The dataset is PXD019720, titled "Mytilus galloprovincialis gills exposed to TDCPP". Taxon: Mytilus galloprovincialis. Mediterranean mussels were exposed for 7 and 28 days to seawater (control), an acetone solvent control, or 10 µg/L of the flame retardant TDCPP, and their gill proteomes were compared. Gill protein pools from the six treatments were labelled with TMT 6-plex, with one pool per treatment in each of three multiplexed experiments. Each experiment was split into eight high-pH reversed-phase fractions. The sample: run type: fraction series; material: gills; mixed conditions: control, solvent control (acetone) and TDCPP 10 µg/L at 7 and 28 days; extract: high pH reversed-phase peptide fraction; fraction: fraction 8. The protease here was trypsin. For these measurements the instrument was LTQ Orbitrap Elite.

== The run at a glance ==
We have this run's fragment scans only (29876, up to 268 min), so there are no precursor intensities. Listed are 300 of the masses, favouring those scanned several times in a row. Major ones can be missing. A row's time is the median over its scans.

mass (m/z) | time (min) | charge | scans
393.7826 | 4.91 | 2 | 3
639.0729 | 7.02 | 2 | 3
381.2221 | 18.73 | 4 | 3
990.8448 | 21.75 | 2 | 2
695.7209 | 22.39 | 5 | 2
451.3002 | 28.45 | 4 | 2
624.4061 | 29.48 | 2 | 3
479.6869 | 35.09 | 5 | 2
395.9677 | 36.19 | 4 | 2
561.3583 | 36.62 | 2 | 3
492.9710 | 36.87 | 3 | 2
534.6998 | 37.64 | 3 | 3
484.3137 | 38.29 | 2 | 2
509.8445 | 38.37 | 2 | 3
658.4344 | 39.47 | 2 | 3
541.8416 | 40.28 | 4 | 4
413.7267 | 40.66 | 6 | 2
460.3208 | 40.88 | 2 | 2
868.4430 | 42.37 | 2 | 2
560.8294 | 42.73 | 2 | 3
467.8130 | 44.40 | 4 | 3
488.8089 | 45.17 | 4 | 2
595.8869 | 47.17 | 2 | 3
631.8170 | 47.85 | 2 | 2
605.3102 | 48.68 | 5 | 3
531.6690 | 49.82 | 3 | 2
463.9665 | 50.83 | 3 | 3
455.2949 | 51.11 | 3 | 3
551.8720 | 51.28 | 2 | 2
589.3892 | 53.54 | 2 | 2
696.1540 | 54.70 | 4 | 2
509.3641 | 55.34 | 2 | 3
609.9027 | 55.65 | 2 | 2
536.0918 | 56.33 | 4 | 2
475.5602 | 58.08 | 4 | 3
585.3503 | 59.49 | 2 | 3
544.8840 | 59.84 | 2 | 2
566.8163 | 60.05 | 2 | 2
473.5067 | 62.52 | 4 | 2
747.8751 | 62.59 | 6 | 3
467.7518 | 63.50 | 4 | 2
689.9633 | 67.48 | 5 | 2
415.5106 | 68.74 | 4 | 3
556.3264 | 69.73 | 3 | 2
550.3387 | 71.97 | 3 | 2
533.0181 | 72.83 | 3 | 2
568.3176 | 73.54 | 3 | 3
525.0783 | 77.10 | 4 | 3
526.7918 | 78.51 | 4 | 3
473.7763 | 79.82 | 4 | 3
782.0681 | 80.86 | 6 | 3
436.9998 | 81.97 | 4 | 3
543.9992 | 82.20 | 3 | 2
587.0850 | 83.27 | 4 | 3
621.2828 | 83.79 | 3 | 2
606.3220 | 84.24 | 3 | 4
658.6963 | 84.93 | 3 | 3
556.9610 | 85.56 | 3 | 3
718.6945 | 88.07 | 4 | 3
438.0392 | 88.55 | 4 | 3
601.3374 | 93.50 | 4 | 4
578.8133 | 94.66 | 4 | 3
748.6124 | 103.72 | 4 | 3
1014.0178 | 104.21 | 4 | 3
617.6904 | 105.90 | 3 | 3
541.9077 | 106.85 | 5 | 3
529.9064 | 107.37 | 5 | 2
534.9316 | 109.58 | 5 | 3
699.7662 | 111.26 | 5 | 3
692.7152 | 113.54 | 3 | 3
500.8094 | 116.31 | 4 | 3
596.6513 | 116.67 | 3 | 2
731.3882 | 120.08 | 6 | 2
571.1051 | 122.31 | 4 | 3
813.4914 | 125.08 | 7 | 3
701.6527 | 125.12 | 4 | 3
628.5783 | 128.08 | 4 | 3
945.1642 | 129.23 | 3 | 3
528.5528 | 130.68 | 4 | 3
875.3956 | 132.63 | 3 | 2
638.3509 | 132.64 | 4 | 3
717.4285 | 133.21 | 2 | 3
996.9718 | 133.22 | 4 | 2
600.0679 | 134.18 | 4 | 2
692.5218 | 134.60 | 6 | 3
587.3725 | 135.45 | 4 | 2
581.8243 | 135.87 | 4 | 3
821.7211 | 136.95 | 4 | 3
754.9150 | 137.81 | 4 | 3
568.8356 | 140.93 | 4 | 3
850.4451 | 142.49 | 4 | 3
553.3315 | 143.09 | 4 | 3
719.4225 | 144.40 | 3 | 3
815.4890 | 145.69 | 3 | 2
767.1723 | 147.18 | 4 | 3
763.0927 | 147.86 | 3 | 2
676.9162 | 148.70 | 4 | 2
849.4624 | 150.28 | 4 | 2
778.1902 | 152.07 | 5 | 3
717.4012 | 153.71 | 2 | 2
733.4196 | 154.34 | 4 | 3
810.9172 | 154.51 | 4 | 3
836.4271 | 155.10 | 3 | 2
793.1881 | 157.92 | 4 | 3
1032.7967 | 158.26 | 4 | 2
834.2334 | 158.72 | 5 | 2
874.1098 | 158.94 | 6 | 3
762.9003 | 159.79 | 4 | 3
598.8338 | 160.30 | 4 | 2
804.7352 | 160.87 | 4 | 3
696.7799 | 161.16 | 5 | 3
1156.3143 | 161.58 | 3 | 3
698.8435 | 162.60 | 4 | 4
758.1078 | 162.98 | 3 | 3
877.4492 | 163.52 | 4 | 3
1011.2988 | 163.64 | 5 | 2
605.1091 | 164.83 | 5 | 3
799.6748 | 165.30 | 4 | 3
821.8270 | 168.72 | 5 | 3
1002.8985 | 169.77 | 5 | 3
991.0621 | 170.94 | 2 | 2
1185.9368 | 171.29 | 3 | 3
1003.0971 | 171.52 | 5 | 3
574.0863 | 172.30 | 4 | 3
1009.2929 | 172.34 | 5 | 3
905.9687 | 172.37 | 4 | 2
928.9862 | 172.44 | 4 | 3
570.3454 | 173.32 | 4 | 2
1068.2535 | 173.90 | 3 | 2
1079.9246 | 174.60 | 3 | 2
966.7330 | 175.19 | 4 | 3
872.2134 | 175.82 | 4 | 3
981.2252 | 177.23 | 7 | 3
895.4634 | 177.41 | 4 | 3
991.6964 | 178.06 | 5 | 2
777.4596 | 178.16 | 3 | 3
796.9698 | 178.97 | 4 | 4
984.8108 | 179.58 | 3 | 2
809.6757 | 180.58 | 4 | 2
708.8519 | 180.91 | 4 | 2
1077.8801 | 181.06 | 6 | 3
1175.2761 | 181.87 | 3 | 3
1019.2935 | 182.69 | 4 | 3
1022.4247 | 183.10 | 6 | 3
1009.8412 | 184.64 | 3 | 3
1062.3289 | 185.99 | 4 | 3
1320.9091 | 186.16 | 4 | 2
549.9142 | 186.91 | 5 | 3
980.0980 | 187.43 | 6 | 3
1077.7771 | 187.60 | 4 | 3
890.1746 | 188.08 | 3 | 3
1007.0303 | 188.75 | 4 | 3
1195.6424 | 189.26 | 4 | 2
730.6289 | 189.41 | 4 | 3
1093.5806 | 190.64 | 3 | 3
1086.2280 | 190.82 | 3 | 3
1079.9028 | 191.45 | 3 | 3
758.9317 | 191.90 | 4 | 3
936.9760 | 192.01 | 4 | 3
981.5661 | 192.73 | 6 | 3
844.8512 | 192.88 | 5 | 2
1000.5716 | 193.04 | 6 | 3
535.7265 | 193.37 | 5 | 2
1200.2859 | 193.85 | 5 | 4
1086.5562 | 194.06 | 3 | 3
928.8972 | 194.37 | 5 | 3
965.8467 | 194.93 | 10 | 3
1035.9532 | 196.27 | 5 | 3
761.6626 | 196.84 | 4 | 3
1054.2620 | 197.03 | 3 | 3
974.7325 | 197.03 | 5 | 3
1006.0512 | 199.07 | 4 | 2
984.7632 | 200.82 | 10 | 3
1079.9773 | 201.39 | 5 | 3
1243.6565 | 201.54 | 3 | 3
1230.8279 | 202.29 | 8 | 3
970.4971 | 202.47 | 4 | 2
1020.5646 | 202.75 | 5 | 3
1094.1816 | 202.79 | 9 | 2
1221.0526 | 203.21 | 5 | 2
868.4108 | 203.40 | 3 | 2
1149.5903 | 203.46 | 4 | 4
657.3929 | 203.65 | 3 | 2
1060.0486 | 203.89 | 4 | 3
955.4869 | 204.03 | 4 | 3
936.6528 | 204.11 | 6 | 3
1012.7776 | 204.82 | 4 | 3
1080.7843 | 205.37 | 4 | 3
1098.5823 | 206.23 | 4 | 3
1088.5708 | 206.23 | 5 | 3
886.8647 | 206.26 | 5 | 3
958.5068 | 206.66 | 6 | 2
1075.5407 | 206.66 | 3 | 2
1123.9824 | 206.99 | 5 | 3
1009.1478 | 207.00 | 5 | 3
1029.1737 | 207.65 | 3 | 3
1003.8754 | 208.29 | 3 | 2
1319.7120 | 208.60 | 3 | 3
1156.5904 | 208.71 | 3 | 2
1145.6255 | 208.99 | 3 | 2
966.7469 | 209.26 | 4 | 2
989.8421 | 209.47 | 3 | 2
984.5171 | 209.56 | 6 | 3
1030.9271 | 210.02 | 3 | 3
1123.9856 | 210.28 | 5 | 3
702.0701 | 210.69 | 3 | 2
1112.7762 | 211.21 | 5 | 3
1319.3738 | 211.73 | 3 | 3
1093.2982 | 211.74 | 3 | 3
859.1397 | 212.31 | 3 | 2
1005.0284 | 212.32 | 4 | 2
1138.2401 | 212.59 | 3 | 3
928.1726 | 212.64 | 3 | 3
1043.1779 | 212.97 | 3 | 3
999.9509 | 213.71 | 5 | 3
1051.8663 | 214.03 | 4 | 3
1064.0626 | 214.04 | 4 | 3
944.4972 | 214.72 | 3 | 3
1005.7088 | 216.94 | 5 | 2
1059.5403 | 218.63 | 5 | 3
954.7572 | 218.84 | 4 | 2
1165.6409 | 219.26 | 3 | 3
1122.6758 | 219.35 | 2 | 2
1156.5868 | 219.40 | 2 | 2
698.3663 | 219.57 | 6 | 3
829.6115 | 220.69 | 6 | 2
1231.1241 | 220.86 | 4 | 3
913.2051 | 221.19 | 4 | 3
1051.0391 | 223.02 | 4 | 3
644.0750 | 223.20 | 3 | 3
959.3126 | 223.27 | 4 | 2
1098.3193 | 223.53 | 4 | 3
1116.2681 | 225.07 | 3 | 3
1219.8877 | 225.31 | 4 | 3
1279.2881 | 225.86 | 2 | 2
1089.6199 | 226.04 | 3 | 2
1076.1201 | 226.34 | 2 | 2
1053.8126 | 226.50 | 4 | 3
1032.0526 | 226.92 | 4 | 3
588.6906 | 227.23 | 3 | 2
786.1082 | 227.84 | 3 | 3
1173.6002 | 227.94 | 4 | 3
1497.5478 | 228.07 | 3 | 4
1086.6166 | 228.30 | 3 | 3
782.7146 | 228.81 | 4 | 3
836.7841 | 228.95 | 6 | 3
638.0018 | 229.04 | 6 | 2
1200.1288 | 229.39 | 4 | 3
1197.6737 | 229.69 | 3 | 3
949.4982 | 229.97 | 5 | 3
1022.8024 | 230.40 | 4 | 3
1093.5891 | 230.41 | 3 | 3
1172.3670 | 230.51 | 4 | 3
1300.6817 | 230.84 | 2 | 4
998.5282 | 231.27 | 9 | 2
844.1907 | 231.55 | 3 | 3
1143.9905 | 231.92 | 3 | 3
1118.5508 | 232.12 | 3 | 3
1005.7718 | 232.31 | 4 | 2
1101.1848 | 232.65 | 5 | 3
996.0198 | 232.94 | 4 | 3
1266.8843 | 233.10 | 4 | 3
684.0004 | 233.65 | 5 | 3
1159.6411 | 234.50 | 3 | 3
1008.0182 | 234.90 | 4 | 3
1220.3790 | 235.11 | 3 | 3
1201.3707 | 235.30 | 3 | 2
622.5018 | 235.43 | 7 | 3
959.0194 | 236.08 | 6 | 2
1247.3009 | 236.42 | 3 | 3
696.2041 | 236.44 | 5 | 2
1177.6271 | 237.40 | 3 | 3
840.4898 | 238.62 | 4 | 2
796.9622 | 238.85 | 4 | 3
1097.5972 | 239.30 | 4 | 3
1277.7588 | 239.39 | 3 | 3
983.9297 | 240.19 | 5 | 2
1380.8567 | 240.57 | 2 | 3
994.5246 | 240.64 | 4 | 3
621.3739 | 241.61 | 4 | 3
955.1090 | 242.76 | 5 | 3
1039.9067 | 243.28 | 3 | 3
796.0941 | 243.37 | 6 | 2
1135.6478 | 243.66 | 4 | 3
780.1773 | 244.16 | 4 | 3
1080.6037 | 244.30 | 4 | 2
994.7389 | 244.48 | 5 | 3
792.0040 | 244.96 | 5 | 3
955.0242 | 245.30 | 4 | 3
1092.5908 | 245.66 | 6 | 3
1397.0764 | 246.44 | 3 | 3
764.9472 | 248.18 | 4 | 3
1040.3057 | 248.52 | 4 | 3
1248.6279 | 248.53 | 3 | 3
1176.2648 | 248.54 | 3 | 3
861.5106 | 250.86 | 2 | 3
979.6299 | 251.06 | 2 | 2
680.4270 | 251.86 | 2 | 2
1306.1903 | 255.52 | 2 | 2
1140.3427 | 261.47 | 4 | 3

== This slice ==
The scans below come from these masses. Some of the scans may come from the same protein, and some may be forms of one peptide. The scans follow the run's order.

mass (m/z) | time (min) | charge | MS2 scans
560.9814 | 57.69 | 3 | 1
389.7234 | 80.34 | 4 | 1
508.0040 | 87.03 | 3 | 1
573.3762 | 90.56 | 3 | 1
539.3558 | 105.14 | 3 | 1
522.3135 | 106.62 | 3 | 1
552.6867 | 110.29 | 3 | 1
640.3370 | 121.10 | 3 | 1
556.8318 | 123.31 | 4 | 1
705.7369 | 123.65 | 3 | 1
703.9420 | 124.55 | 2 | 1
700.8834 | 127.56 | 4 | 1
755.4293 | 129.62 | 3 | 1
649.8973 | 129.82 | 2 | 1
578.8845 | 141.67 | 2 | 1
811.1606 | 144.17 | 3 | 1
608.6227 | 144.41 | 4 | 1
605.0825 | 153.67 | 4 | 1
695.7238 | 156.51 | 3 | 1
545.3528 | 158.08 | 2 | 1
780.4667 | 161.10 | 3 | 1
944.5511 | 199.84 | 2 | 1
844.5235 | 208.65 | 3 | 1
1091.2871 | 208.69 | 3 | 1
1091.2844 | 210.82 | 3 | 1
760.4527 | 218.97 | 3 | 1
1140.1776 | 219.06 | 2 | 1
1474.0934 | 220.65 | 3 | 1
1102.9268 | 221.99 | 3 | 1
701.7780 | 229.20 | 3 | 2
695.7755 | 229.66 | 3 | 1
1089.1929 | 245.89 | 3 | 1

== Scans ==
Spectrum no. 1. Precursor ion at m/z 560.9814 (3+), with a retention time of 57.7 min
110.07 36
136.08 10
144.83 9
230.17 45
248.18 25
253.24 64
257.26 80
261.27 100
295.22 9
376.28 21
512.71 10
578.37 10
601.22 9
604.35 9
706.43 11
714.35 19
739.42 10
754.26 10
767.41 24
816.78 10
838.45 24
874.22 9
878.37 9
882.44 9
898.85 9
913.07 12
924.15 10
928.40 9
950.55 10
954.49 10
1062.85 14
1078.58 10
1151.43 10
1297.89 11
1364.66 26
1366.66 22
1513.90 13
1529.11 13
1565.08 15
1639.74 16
Peak identities: immonium H 110.07; immonium Y 136.08; intact tag 230.17; y1 376.28; y3 578.37; b4 604.35; y4 706.43; a5 739.42; b5 767.41; b6 838.45
Assignment: (+229.16)-ISSSYAHQTTK(+229.16)
ID confidence: good
Protein: MACPF domain-containing protein (MGAL_10B029185, A0A8B6FM88)

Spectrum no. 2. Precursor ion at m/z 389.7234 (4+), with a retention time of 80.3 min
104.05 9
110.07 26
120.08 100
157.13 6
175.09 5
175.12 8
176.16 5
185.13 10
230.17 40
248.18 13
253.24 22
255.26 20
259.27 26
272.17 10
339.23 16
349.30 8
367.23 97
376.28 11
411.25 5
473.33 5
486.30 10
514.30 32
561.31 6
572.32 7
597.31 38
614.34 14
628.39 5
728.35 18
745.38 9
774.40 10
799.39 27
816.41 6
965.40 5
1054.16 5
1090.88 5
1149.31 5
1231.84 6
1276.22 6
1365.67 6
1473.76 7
Peak identities: immonium M 104.05; immonium H 110.07; immonium F 120.08; internal-LA-CO 157.13; y1 175.12; internal-LA 185.13; intact tag 230.17; y2 272.17; a1 339.23; b1 367.23; y3-NH3 411.25; a2 486.30; b2 514.30; y5-NH3 597.31; y5 614.34; y6-NH3 728.35; y6 745.38; y7-NH3 799.39; y7 816.41
Assignment: (+229.16)-HFILAMGERPR
ID confidence: firm
Protein: thioredoxin-disulfide reductase (NADPH) (MGAL_10B081828, A0A8B6BUY9)

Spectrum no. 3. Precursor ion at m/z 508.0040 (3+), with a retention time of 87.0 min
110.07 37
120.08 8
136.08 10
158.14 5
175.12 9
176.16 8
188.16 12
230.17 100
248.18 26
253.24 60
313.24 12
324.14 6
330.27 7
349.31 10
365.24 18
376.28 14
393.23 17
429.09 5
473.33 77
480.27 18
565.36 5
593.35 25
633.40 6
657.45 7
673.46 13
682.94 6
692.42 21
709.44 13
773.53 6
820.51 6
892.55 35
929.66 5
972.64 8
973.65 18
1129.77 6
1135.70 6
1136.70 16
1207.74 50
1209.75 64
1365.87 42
Peak identities: immonium Y 136.08; intact tag 230.17; a1 365.24; y1 376.28; b1 393.23; y2 473.33; b2 480.27; a3 565.36; b3 593.35; internal-SIVK(+229.16) 657.45; b4 692.42; y4 929.66; y6 1129.77
Assignment: (+229.16)-YSIVK(+229.16)PK(+229.16)
ID confidence: firm
Protein: Dehydrogenase/reductase SDR family member 12 (MGAL_10B079616, A0A8B6D5G0)

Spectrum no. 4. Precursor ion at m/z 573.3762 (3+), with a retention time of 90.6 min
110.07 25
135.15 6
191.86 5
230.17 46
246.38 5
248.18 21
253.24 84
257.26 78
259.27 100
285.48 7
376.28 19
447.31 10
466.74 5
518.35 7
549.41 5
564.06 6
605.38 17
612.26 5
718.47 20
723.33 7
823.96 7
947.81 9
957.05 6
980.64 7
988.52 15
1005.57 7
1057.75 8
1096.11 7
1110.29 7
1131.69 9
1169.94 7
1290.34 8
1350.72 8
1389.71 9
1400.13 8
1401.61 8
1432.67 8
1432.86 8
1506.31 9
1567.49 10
Peak identities: intact tag 230.17; y1 376.28; y2 447.31; y3 518.35; y4 605.38; y5 718.47; y9 1131.69
Assignment: (+229.16)-K(+229.16)VNTVLSAAK(+229.16)
ID confidence: good
Protein: Translation initiation factor 3 N-terminal domain-containing protein (MGAL_10B092018, A0A8B6BY15)

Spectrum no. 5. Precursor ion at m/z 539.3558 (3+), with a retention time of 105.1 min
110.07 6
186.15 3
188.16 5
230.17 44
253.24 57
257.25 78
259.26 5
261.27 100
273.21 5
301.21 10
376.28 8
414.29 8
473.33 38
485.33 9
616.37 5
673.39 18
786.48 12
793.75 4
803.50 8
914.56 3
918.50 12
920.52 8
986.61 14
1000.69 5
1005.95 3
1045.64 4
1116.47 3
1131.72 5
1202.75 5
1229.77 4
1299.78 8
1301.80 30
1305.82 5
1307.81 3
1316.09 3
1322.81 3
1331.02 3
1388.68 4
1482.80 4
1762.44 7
Peak identities: intact tag 230.17; a1 273.21; b1 301.21; y1 376.28; b2 414.29; y2 473.33; b3 485.33; b4 616.37; b5 673.39; b6 786.48; y5 1000.69
Assignment: (+229.16)-ALAMGLK(+229.16)PK(+229.16)
ID confidence: firm
Protein: acetyl-CoA C-acyltransferase (MGAL_10B049419, A0A8B6C1E9)

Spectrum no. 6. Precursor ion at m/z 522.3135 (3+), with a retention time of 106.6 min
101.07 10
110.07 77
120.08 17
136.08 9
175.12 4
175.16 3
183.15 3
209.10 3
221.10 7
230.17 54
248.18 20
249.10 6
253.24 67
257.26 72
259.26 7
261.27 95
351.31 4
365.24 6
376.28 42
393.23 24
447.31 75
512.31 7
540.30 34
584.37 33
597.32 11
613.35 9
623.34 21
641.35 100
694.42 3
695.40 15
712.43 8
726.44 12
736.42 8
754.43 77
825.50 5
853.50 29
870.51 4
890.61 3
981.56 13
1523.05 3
Peak identities: immonium Q 101.07; immonium H 110.07; immonium F 120.08; immonium Y 136.08; internal-HA 209.10; intact tag 230.17; a1 365.24; y1 376.28; b1 393.23; y2 447.31; a2 512.31; b2 540.30; y3 584.37; a3 613.35; b3-H2O 623.34; b3 641.35; y4-H2O 694.42; y4-NH3 695.40; y4 712.43; a4 726.44; b4-H2O 736.42; b4 754.43; b5 853.50; b6 981.56
Assignment: (+229.16)-YFTLVQHAK(+229.16)
ID confidence: firm
Protein: Valacyclovir hydrolase (MGAL_10B057129, A0A8B6FH65)

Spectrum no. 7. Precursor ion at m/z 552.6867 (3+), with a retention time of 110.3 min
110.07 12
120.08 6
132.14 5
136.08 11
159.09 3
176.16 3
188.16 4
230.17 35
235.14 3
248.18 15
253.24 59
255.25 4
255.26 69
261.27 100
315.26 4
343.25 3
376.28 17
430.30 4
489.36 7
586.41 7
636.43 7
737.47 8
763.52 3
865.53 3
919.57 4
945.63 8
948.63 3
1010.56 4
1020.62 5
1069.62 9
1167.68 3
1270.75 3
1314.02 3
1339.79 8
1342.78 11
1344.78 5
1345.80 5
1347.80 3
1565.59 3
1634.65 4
Peak identities: immonium F 120.08; intact tag 230.17; y1 376.28; y2 489.36; y3 636.43; y4 737.47; a3 763.52; y5 865.53; b4 919.57; b5 1020.62; y7 1069.62; b6 1167.68
Assignment: (+229.16)-K(+229.16)GFQTFIK(+229.16)
ID confidence: firm
Protein: Translationally-controlled tumor protein homolog (TCTP, G9G141)

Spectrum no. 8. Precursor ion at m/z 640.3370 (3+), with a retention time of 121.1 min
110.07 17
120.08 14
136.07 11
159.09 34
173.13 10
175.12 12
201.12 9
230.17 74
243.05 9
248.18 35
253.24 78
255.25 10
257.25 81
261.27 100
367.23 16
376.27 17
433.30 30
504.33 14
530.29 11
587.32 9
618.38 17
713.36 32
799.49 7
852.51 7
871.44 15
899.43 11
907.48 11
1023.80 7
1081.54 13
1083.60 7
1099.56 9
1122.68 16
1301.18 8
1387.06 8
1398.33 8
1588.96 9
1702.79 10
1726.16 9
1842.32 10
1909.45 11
Peak identities: immonium H 110.07; immonium Y 136.07; immonium W 159.09; intact tag 230.17; b1 367.23; y1 376.27; y2 433.30; y3 504.33; b2 530.29; b3 587.32; y4 618.38; b5 713.36; a6 871.44; b6 899.43; y7 907.48; b8-H2O 1081.54; b8 1099.56
Assignment: (+229.16)-HYGS(-18.01)GWLSMANAGK(+229.16)
ID confidence: good
Protein: Peptidyl-prolyl cis-trans isomerase (MGAL_10B022338, A0A8B6C6Z2)

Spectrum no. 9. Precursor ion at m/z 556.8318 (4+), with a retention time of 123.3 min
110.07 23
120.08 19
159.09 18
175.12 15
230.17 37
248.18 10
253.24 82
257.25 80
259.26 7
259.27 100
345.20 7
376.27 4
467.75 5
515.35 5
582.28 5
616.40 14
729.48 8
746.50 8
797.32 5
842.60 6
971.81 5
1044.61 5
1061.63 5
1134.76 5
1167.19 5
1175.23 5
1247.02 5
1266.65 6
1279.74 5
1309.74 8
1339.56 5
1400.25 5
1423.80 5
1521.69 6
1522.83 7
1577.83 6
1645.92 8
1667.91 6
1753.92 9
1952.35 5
Peak identities: immonium F 120.08; immonium W 159.09; y1 175.12; intact tag 230.17; b1 345.20; y2-NH3 515.35; y3-NH3 616.40; y4-NH3 729.48; y4 746.50; y6-NH3 1044.61; y6 1061.63; y8 1309.74; y9 1423.80
Assignment: (+229.16)-DK(+229.16)VNTFWEITK(+229.16)R
ID confidence: good
Protein: Dynein regulatory complex subunit 4 (MGAL_10B047056, A0A8B6FMQ5)

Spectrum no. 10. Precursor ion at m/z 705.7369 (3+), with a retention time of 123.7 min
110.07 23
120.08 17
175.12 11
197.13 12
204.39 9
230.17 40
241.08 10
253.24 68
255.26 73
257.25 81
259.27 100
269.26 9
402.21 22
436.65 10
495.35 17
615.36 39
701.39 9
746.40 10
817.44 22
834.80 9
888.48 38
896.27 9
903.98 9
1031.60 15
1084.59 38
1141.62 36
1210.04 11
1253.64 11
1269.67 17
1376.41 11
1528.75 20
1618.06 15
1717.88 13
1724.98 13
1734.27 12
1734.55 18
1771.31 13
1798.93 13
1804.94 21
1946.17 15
Peak identities: immonium F 120.08; y1 175.12; intact tag 230.17; y3-NH3 402.21; y5 615.36; y6 746.40; y7 817.44; y8 888.48; b5 1031.60; y10 1084.59; y11 1141.62; y12 1269.67
Assignment: (+229.16)-K(+229.16)VC(+57.02)QGPVAAMPVPFR
ID confidence: firm
Protein: Betaine-homocysteine S-methyltransferase (MGAL_10B076856, A0A8B6E202)

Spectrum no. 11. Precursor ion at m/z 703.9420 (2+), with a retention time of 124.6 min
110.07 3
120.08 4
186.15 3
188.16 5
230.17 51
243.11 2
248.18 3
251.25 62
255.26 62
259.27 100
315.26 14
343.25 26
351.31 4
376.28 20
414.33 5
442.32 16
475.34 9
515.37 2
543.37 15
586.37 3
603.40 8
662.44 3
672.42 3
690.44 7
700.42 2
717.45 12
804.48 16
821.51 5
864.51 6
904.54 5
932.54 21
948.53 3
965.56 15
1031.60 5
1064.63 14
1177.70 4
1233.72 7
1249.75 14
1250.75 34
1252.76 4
Peak identities: immonium F 120.08; intact tag 230.17; a1 315.26; b1 343.25; y1 376.28; a2 414.33; b2 442.32; y2 475.34; a3 515.37; b3 543.37; y3-NH3 586.37; y3 603.40; a4 662.44; b4-H2O 672.42; b4 690.44; y4-NH3 700.42; y4 717.45; b5 804.48; y5 864.51; a6 904.54; b6 932.54; y6-NH3 948.53; y6 965.56; y7 1064.63
Assignment: (+229.16)-LVTFNQVK(+229.16)
ID confidence: firm
Protein: Tryptophan--tRNA ligase, cytoplasmic (MGAL_10B021588, A0A8B6CDT5)

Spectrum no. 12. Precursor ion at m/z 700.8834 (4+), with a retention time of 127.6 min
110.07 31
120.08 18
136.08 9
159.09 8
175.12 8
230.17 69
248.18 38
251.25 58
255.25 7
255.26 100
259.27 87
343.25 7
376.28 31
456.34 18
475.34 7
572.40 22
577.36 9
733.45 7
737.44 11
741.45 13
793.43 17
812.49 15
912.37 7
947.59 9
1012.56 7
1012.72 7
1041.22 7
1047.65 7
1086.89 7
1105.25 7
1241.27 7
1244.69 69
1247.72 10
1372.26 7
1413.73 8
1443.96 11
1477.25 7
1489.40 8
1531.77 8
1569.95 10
Peak identities: no assignments
Assignment: no peptide assigned

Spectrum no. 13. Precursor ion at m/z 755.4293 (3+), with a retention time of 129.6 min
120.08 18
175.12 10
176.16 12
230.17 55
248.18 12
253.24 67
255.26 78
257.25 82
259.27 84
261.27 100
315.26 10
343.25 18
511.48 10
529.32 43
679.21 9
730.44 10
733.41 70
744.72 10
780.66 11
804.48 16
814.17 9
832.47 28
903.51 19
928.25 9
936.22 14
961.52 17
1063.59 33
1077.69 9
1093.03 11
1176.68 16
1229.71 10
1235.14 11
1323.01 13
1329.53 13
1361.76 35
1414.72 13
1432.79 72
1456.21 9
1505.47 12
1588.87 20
Peak identities: immonium F 120.08; y1 175.12; intact tag 230.17; a1 315.26; b1 343.25; b3 529.32; y4-NH3 730.44; b5 733.41; a6 804.48; b6 832.47; b7 903.51; y16 2+ 961.52; y7 1063.59; y8 1176.68; y10 1361.76; y11 1432.79; y13 1588.87
Assignment: (+229.16)-LADFGVAGQLTNTTNK(+229.16)R
ID confidence: firm
Protein: non-specific serine/threonine protein kinase (MGAL_10B038689, A0A8B6E8L2)

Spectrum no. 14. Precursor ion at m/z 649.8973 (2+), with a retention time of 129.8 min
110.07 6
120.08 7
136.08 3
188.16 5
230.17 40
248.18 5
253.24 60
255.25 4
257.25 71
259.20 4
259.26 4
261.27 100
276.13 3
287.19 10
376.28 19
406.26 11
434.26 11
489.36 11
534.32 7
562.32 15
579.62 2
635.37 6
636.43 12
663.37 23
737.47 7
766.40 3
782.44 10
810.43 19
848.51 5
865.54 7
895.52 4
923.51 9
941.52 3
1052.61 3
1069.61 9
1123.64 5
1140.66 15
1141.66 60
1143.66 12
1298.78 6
Compared with scan 7, the neutral mass is about 357.26 Da lighter. The peaks in common include that scan's y1, y2, y3, y4 and y5. Shifted by that mass: scan 7's b4 to 562.32 (b3 here), b5 to 663.37 (b4 here), b6 to 810.43 (b5 here).
Peak identities: immonium F 120.08; intact tag 230.17; a1 259.20; b1 287.19; y1 376.28; a2 406.26; b2 434.26; y2 489.36; a3 534.32; b3 562.32; a4 635.37; y3 636.43; b4 663.37; y4 737.47; a5 782.44; b5 810.43; y5-NH3 848.51; y5 865.54; a6 895.52; b6 923.51; p 1298.78
Assignment: (+229.16)-GFQTFIK(+229.16)
ID confidence: firm
Protein: Translationally-controlled tumor protein homolog (TCTP, G9G141)

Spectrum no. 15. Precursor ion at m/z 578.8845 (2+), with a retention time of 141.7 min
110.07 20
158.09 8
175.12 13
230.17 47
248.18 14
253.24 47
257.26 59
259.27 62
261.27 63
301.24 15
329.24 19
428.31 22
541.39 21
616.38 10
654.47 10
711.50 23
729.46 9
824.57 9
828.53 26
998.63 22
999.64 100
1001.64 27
Peak identities: y1-NH3 158.09; y1 175.12; intact tag 230.17; a1 301.24; b1 329.24; b2 428.31; b3 541.39; y6 616.38; b4 654.47; b5 711.50; y7 729.46; y8 828.53
Assignment: (+229.16)-VVILGLTGR
ID confidence: firm
Protein: Glutamate synthase (NADPH/NADH) (MGAL_10B036620, A0A8B6CAD4)

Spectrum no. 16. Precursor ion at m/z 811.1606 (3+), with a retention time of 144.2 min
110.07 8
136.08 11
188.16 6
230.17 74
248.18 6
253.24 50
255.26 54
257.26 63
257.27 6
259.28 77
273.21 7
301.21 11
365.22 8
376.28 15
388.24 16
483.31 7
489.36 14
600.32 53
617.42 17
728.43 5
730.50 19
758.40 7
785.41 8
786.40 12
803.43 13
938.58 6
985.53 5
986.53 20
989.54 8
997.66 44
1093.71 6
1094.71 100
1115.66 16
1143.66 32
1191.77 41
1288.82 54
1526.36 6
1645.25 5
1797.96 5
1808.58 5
Peak identities: intact tag 230.17; a1 273.21; b1 301.21; internal-PPAV 365.22; y1 376.28; b2 388.24; y2 489.36; b4 600.32; y3 617.42; y4 730.50; a5 758.40; b5 786.40; y7 997.66; y8 1094.71; a6 1115.66; b6 1143.66; y9 1191.77; y10 1288.82
Assignment: (+229.16)-ASPDWK(+229.16)PPPPAVIQLK(+229.16)
ID confidence: firm
Protein: Protein disulfide-isomerase (MGAL_10B042352, A0A8B6BL85)

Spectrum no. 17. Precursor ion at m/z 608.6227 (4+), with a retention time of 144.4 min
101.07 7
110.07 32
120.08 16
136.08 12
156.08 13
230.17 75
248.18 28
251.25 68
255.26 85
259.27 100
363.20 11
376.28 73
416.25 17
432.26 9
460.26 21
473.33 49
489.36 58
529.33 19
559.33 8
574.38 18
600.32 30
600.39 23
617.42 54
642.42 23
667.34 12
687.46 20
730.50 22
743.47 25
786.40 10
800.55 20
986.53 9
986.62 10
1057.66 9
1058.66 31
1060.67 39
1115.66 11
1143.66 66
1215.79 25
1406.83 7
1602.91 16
Same neutral mass as scan 16, in a different charge state and at about the same time. Shared peaks include that scan's b4, b5, b6, y1, y2, y3 and y4.
Peak identities: immonium Q 101.07; intact tag 230.17; internal-PPPA 363.20; y1 376.28; internal-PPPPA 460.26; y2 489.36; internal-PPPPAV 559.33; b4 600.32; y3-NH3 600.39; y3 617.42; y4 730.50; b5 786.40; a6 1115.66; b6 1143.66; b11 1602.91
Assignment: (+229.16)-ASPDWK(+229.16)PPPPAVIQLK(+229.16)
ID confidence: firm
Protein: Protein disulfide-isomerase (MGAL_10B042352, A0A8B6BL85)

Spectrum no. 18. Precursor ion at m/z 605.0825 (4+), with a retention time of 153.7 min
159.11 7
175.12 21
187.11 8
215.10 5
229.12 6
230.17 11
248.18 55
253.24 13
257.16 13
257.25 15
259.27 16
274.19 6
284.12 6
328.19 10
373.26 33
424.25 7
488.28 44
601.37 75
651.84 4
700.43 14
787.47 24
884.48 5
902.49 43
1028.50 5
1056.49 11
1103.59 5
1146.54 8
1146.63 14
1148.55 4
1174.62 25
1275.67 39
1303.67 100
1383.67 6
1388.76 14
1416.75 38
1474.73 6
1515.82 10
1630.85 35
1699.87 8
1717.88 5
Peak identities: y1 175.12; intact tag 230.17; y2-NH3 257.16; y2 274.19; y3 373.26; y8-H2O 884.48; y8 902.49
Assignment: (+229.16)-IK(+229.16)TLM(+15.99)AHMDAEELSVVR
ID confidence: speculative
Other possibilities: (+229.16)-FPAELREELC(+57.02)ALGTALEIR (speculative)

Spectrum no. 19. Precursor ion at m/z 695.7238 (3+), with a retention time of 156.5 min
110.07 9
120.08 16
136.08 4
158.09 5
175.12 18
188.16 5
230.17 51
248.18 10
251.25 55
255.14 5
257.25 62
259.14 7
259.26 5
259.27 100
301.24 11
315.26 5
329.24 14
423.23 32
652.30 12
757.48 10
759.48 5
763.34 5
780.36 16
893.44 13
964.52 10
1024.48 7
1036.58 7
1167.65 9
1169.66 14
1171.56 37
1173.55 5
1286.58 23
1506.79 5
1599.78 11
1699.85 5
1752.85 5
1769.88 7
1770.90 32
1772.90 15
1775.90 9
Peak identities: immonium F 120.08; y1-NH3 158.09; y1 175.12; intact tag 230.17; y2-NH3 259.14; a1 301.24; b1 329.24; y3 423.23; y6 652.30; y7-NH3 763.34; y7 780.36; y8 893.44; y9 1024.48; y10 1171.56; y11 1286.58
Assignment: (+229.16)-VIK(+229.16)DFMIQGGDFTR
ID confidence: firm
Protein: Peptidyl-prolyl cis-trans isomerase (MGAL_10B022338, A0A8B6C6Z2)

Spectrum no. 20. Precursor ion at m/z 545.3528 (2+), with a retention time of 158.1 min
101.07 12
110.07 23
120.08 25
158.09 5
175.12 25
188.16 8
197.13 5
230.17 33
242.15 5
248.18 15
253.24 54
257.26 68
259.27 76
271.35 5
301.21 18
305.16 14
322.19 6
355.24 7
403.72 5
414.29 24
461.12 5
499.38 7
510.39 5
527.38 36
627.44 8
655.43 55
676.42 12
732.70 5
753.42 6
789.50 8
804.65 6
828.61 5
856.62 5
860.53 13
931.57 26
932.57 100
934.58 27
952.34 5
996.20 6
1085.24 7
Peak identities: immonium Q 101.07; immonium F 120.08; y1-NH3 158.09; y1 175.12; intact tag 230.17; b1 301.21; y2-NH3 305.16; y2 322.19; internal-LLQ 355.24; b2 414.29; a3 499.38; b3 527.38; a4 627.44; b4 655.43; y5 676.42; y6 789.50
Assignment: (+229.16)-ALLQIFR
ID confidence: good
Protein: Ras GTPase-activating protein 1 (MGAL_10B047925, A0A8B6GMW1)

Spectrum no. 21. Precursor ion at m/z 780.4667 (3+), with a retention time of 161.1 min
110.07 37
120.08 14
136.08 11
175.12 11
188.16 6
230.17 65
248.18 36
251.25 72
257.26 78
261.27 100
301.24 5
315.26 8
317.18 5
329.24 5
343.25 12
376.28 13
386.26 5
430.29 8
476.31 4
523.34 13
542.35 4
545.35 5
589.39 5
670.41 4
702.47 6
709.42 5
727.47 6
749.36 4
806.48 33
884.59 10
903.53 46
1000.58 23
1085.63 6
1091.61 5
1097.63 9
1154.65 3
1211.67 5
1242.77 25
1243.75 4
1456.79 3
Peak identities: immonium F 120.08; intact tag 230.17; a1 315.26; b1 343.25; y1 376.28; b2 430.29; y2 523.34; internal-SPK(+229.16) 542.35; b9 2+ 670.41; y3 709.42; y4 806.48; b4 884.59; y5 903.53; y6 1000.58; y7 1097.63; y8 1154.65; y9 1211.67; b8 1242.77
Assignment: (+229.16)-LSPK(+229.16)PFGGPPPPWFK(+229.16)
ID confidence: firm
Protein: protein-disulfide reductase (MGAL_10B069306, A0A8B6C4N8)

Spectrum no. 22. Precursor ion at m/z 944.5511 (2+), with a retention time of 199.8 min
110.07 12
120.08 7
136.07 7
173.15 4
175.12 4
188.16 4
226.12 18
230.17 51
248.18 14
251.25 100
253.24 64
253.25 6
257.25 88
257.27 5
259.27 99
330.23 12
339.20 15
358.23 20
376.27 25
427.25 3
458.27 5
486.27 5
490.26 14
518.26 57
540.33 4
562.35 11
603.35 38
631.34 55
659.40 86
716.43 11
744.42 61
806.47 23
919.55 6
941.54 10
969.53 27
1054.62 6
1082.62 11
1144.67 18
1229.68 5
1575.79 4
Peak identities: immonium F 120.08; internal-PQ 226.12; intact tag 230.17; a1 330.23; internal-LPQ 339.20; b1 358.23; y1 376.27; internal-PQLF 486.27; a2 490.26; b2 518.26; y2 562.35; a3 603.35; b3 631.34; y3 659.40; a4 716.43; b4 744.42; y4 806.47; y5 919.55; a6 941.54; b6 969.53; a7 1054.62; b7 1082.62; y7 1144.67; b8 1229.68
Assignment: (+229.16)-QC(+57.02)ILPQLFPWK(+229.16)
ID confidence: firm
Protein: Uncharacterized protein (AM593_05816, A0A3L5TSW9)

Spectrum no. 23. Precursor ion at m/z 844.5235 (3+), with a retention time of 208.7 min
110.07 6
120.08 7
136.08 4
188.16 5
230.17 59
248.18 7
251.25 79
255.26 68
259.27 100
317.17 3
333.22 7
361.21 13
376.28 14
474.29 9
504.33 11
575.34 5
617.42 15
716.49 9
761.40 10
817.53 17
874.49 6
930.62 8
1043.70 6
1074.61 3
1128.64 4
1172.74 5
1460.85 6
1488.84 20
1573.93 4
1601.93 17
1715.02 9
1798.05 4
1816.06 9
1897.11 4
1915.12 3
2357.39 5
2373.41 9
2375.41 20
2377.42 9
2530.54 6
Peak identities: intact tag 230.17; a1 333.22; b1 361.21; y1 376.28; b2 474.29; y2 504.33; b3 575.34; y3 617.42; y4 716.49; b5 761.40; y5 817.53; b6 874.49; y6 930.62; y7 1043.70; y8 1172.74; a9 1460.85; b9 1488.84; a10 1573.93; b10 1601.93; b11 1715.02; b12-H2O 1798.05; b12 1816.06; b13-H2O 1897.11; b13 1915.12
Assignment: (+229.16)-MLTGELK(+229.16)QELITVLQK(+229.16)
ID confidence: firm
Protein: a variant or close relative of Tryptophan--tRNA ligase, cytoplasmic (MGAL_10B021588, A0A8B6CDT5)

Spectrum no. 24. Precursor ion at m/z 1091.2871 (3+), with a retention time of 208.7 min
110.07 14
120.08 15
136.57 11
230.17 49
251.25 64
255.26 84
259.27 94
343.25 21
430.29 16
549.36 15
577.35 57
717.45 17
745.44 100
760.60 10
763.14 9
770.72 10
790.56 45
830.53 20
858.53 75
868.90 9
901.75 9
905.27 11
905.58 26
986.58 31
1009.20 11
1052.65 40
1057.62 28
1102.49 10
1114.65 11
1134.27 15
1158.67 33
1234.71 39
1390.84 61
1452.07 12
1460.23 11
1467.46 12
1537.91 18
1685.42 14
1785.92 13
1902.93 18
Peak identities: immonium F 120.08; intact tag 230.17; b1 343.25; b2 430.29; a3 549.36; b3 577.35; a5 717.45; b5 745.44; y3 790.56; a6 830.53; b6 858.53; y4 905.58; b7 986.58; y5 1052.65; b8 1057.62; b9 1158.67; y8 1390.84; y9 1537.91
Assignment: (+229.16)-ISFPAIQATPSFSSAFPQIFN(+0.98)GK(+229.16)K(+229.16)
ID confidence: good
Protein: Tryptophan--tRNA ligase, cytoplasmic (MGAL_10B021588, A0A8B6CDT5)

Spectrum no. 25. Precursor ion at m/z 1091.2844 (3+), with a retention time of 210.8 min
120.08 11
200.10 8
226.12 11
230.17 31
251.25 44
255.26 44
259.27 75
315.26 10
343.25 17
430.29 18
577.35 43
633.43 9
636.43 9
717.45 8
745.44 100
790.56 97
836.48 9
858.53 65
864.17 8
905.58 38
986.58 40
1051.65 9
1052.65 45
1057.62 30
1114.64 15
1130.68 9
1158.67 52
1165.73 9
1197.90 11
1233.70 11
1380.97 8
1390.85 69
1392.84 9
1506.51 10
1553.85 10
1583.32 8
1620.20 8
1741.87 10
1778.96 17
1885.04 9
The same precursor as scan 24, but 2 min later. The peaks in common include scan 24's b6, b7, b8, b9, y3, y4, y5 and y8.
Peak identities: immonium F 120.08; internal-QA 200.10; internal-PQ 226.12; intact tag 230.17; a1 315.26; b1 343.25; b2 430.29; b3 577.35; a5 717.45; b5 745.44; y3 790.56; b6 858.53; y4 905.58; b7 986.58; y5 1052.65; b8 1057.62; a9 1130.68; b9 1158.67; y6 1165.73; y8 1390.85
Assignment: (+229.16)-ISFPAIQATPSFSSAFPQIFN(+0.98)GK(+229.16)K(+229.16)
ID confidence: firm
Protein: Tryptophan--tRNA ligase, cytoplasmic (MGAL_10B021588, A0A8B6CDT5)

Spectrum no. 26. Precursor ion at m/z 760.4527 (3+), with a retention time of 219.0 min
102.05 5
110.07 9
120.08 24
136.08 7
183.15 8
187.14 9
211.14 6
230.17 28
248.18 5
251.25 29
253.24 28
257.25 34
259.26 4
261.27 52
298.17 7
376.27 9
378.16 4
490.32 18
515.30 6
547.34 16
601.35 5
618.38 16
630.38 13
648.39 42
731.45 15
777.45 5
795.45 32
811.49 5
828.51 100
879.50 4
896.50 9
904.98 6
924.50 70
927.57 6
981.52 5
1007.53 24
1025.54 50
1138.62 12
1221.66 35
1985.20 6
Peak identities: immonium E 102.05; immonium F 120.08; internal-PL-CO 183.15; internal-PL 211.14; intact tag 230.17; y1 376.27; internal-TFE 378.16; y2 490.32; b3 547.34; y3-NH3 601.35; y3 618.38; b4-H2O 630.38; b4 648.39; y4 731.45; b5-H2O 777.45; b5 795.45; y5-NH3 811.49; y5 828.51; a6 896.50; b6 924.50; y6 927.57; b7-H2O 1007.53; b7 1025.54; b8 1138.62; b9-H2O 1221.66
Assignment: (+229.16)-GFLTFETITLVPLQNK(+229.16)
ID confidence: firm
Protein: Xaa-Pro aminopeptidase (MGAL_10B018740, A0A8B6CGA1)

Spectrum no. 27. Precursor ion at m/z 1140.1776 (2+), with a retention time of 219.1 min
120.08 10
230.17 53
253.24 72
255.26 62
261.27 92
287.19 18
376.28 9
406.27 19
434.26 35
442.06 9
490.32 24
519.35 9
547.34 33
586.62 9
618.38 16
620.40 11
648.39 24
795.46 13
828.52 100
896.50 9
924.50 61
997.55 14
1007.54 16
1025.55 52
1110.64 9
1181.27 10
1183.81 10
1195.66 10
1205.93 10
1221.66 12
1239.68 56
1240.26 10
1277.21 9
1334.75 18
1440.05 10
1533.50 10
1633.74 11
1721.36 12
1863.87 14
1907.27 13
Same neutral mass as scan 26, in a different charge state and at about the same time. Shared peaks include that scan's b4, b5, b6, b7, y1, y2, y3 and y5.
Peak identities: immonium F 120.08; intact tag 230.17; b1 287.19; y1 376.28; a2 406.27; b2 434.26; y2 490.32; a3 519.35; b3 547.34; y3 618.38; a4 620.40; b4 648.39; b5 795.46; y5 828.52; a6 896.50; b6 924.50; b7-H2O 1007.54; b7 1025.55; b9-H2O 1221.66; b9 1239.68; b10-H2O 1334.75
Assignment: (+229.16)-GFLTFETITLVPLQNK(+229.16)
ID confidence: firm
Protein: Xaa-Pro aminopeptidase (MGAL_10B018740, A0A8B6CGA1)

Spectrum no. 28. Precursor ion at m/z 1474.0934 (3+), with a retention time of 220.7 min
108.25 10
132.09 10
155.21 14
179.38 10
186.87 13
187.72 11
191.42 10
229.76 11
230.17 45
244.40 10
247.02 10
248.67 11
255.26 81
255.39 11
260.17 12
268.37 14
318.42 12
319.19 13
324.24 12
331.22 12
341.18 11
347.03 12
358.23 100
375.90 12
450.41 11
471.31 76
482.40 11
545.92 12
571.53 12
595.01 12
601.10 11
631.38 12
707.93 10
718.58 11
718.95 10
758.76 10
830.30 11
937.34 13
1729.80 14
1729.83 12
Peak identities: no assignments
Assignment: unassigned

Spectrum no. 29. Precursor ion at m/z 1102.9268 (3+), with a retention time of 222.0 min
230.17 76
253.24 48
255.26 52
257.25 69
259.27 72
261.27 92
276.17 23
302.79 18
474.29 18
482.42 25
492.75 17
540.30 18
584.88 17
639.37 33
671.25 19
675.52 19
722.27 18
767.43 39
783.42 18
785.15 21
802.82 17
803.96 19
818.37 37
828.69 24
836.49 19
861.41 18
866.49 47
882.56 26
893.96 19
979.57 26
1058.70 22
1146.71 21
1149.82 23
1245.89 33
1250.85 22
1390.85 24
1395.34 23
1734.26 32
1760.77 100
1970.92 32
Peak identities: intact tag 230.17; y2 276.17; b2 540.30; b3 639.37; b4 767.43; y6 818.37; b5 866.49; b6 979.57; y14 1760.77; y16 1970.92
Assignment: (+229.16)-YFVQVIK(+229.16)PIPWSMNVLDTYYDTR
ID confidence: good
Protein: Glycoside hydrolase family 5 domain-containing protein (MGAL_10B049370, A0A8B6EGW6)

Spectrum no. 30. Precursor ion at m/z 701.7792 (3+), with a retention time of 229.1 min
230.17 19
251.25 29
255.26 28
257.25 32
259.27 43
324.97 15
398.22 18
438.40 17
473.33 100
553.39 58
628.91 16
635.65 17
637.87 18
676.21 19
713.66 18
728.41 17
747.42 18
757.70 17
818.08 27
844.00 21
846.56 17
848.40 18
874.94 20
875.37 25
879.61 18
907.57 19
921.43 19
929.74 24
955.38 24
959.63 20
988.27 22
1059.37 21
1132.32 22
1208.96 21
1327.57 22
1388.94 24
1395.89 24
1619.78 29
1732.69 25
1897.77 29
Peak identities: intact tag 230.17; y2 473.33; b3 553.39; y5-H2O 728.41; b6 846.56; b7 959.63
Assignment: (+229.16)-LPLPPVLLATLGTDPK(+229.16)
ID confidence: good
Protein: Cytosolic nonspecific dipeptidase (MGAL_10B086191, A0A8B6FAQ9)

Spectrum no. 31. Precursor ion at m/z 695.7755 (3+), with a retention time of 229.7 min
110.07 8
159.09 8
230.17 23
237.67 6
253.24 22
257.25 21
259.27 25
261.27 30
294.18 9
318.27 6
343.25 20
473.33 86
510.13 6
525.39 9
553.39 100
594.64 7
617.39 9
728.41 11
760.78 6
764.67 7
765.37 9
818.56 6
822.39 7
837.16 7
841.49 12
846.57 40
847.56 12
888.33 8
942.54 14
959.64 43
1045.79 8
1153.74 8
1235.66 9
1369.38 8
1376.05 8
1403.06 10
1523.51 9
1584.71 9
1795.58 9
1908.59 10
Against scan 30, the neutral mass is about 18.01 Da lighter. Shared peaks include scan 30's b3, b6, b7 and y2.
Peak identities: intact tag 230.17; internal-PPV 294.18; b1 343.25; y2 473.33; a3 525.39; b3 553.39; y5 728.41; a6 818.56; y6 841.49; b6 846.57; y7 942.54; b7 959.64
Assignment: (+229.16)-LPLPPVLLATLGT(-18.01)DPK(+229.16)
ID confidence: tentative
Other possibilities: (+229.16)-LPLPPVLLATLGTD(-18.01)PK(+229.16) (speculative)
Protein: Cytosolic nonspecific dipeptidase (MGAL_10B086191, A0A8B6FAQ9)

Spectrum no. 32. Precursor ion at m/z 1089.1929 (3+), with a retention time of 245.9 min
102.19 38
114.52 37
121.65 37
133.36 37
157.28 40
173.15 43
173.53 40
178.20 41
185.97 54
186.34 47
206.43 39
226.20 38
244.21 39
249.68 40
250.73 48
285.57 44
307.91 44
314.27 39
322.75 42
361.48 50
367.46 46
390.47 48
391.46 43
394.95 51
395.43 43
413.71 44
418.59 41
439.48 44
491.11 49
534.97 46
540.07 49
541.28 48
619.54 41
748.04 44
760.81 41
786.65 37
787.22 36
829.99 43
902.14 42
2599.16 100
Peak identities: no assignments
Assignment: no peptide assigned

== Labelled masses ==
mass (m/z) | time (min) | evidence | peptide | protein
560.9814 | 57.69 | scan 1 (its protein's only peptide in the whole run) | (+229.16)-ISSSYAHQTTK(+229.16) | MACPF domain-containing protein (A0A8B6FM88) (rests on one peptide)
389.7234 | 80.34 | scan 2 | (+229.16)-HFILAMGERPR | thioredoxin-disulfide reductase (NADPH) (A0A8B6BUY9)
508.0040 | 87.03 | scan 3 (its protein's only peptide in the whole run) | (+229.16)-YSIVK(+229.16)PK(+229.16) | Dehydrogenase/reductase SDR family member 12 (A0A8B6D5G0) (rests on one peptide)
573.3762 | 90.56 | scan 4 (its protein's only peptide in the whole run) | (+229.16)-K(+229.16)VNTVLSAAK(+229.16) | Translation initiation factor 3 N-terminal domain-containing protein (A0A8B6BY15) (rests on one peptide)
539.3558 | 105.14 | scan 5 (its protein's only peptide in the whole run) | (+229.16)-ALAMGLK(+229.16)PK(+229.16) | acetyl-CoA C-acyltransferase (A0A8B6C1E9) (rests on one peptide)
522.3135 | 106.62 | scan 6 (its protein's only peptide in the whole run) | (+229.16)-YFTLVQHAK(+229.16) | Valacyclovir hydrolase (A0A8B6FH65) (rests on one peptide)
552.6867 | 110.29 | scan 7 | (+229.16)-K(+229.16)GFQTFIK(+229.16) | TCTP
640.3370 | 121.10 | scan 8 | (+229.16)-HYGS(-18.01)GWLSMANAGK(+229.16) | Peptidyl-prolyl cis-trans isomerase (A0A8B6C6Z2)
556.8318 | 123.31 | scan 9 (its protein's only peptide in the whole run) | (+229.16)-DK(+229.16)VNTFWEITK(+229.16)R | Dynein regulatory complex subunit 4 (A0A8B6FMQ5) (rests on one peptide)
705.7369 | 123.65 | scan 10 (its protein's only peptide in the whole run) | (+229.16)-K(+229.16)VC(+57.02)QGPVAAMPVPFR | Betaine-homocysteine S-methyltransferase (A0A8B6E202) (rests on one peptide)
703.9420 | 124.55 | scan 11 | (+229.16)-LVTFNQVK(+229.16) | Tryptophan--tRNA ligase, cytoplasmic (A0A8B6CDT5)
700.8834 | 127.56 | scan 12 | not assigned | -
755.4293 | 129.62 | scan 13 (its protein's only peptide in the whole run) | (+229.16)-LADFGVAGQLTNTTNK(+229.16)R | non-specific serine/threonine protein kinase (A0A8B6E8L2) (rests on one peptide)
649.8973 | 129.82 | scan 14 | (+229.16)-GFQTFIK(+229.16) | TCTP
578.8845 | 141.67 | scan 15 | (+229.16)-VVILGLTGR | Glutamate synthase (NADPH/NADH) (A0A8B6CAD4)
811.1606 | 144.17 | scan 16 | (+229.16)-ASPDWK(+229.16)PPPPAVIQLK(+229.16) | Protein disulfide-isomerase (A0A8B6BL85)
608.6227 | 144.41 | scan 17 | (+229.16)-ASPDWK(+229.16)PPPPAVIQLK(+229.16) | Protein disulfide-isomerase (A0A8B6BL85)
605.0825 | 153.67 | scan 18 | (+229.16)-IK(+229.16)TLM(+15.99)AHMDAEELSVVR (only a guess) | -
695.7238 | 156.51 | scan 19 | (+229.16)-VIK(+229.16)DFMIQGGDFTR | Peptidyl-prolyl cis-trans isomerase (A0A8B6C6Z2)
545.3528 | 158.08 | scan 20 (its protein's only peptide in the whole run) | (+229.16)-ALLQIFR | Ras GTPase-activating protein 1 (A0A8B6GMW1) (rests on one peptide)
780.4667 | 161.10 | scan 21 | (+229.16)-LSPK(+229.16)PFGGPPPPWFK(+229.16) | protein-disulfide reductase (A0A8B6C4N8)
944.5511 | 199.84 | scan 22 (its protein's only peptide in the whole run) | (+229.16)-QC(+57.02)ILPQLFPWK(+229.16) | Uncharacterized protein (A0A3L5TSW9) (rests on one peptide)
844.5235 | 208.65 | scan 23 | (+229.16)-MLTGELK(+229.16)QELITVLQK(+229.16) | a variant or close relative of Tryptophan--tRNA ligase, cytoplasmic (A0A8B6CDT5)
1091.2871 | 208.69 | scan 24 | (+229.16)-ISFPAIQATPSFSSAFPQIFN(+0.98)GK(+229.16)K(+229.16) | Tryptophan--tRNA ligase, cytoplasmic (A0A8B6CDT5)
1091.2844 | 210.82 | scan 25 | (+229.16)-ISFPAIQATPSFSSAFPQIFN(+0.98)GK(+229.16)K(+229.16) | Tryptophan--tRNA ligase, cytoplasmic (A0A8B6CDT5)
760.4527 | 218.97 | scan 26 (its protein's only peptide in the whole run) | (+229.16)-GFLTFETITLVPLQNK(+229.16) | Xaa-Pro aminopeptidase (A0A8B6CGA1) (rests on one peptide)
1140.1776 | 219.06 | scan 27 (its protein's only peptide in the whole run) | (+229.16)-GFLTFETITLVPLQNK(+229.16) | Xaa-Pro aminopeptidase (A0A8B6CGA1) (rests on one peptide)
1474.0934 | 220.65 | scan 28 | not assigned | -
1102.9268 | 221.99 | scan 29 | (+229.16)-YFVQVIK(+229.16)PIPWSMNVLDTYYDTR | Glycoside hydrolase family 5 domain-containing protein (A0A8B6EGW6)
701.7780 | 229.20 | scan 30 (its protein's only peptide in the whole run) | (+229.16)-LPLPPVLLATLGTDPK(+229.16) | Cytosolic nonspecific dipeptidase (A0A8B6FAQ9) (rests on one peptide)
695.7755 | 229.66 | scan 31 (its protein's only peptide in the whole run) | (+229.16)-LPLPPVLLATLGT(-18.01)DPK(+229.16) (site uncertain) | Cytosolic nonspecific dipeptidase (A0A8B6FAQ9) (rests on one peptide)
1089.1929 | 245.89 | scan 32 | not assigned | -

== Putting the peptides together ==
- Scans 7 and 14: 2 peptides of Translationally-controlled tumor protein homolog (TCTP, G9G141). These scans cover residues 84-91 of its 171 residues.
- Scans 8 and 19: 2 peptides of Peptidyl-prolyl cis-trans isomerase (MGAL_10B022338, A0A8B6C6Z2). These scans cover residues 84-97 and 120-133 of its 208 residues.
- Scans 11, 23, 24 and 25: 3 peptides of Tryptophan--tRNA ligase, cytoplasmic (MGAL_10B021588, A0A8B6CDT5) or of its close relatives.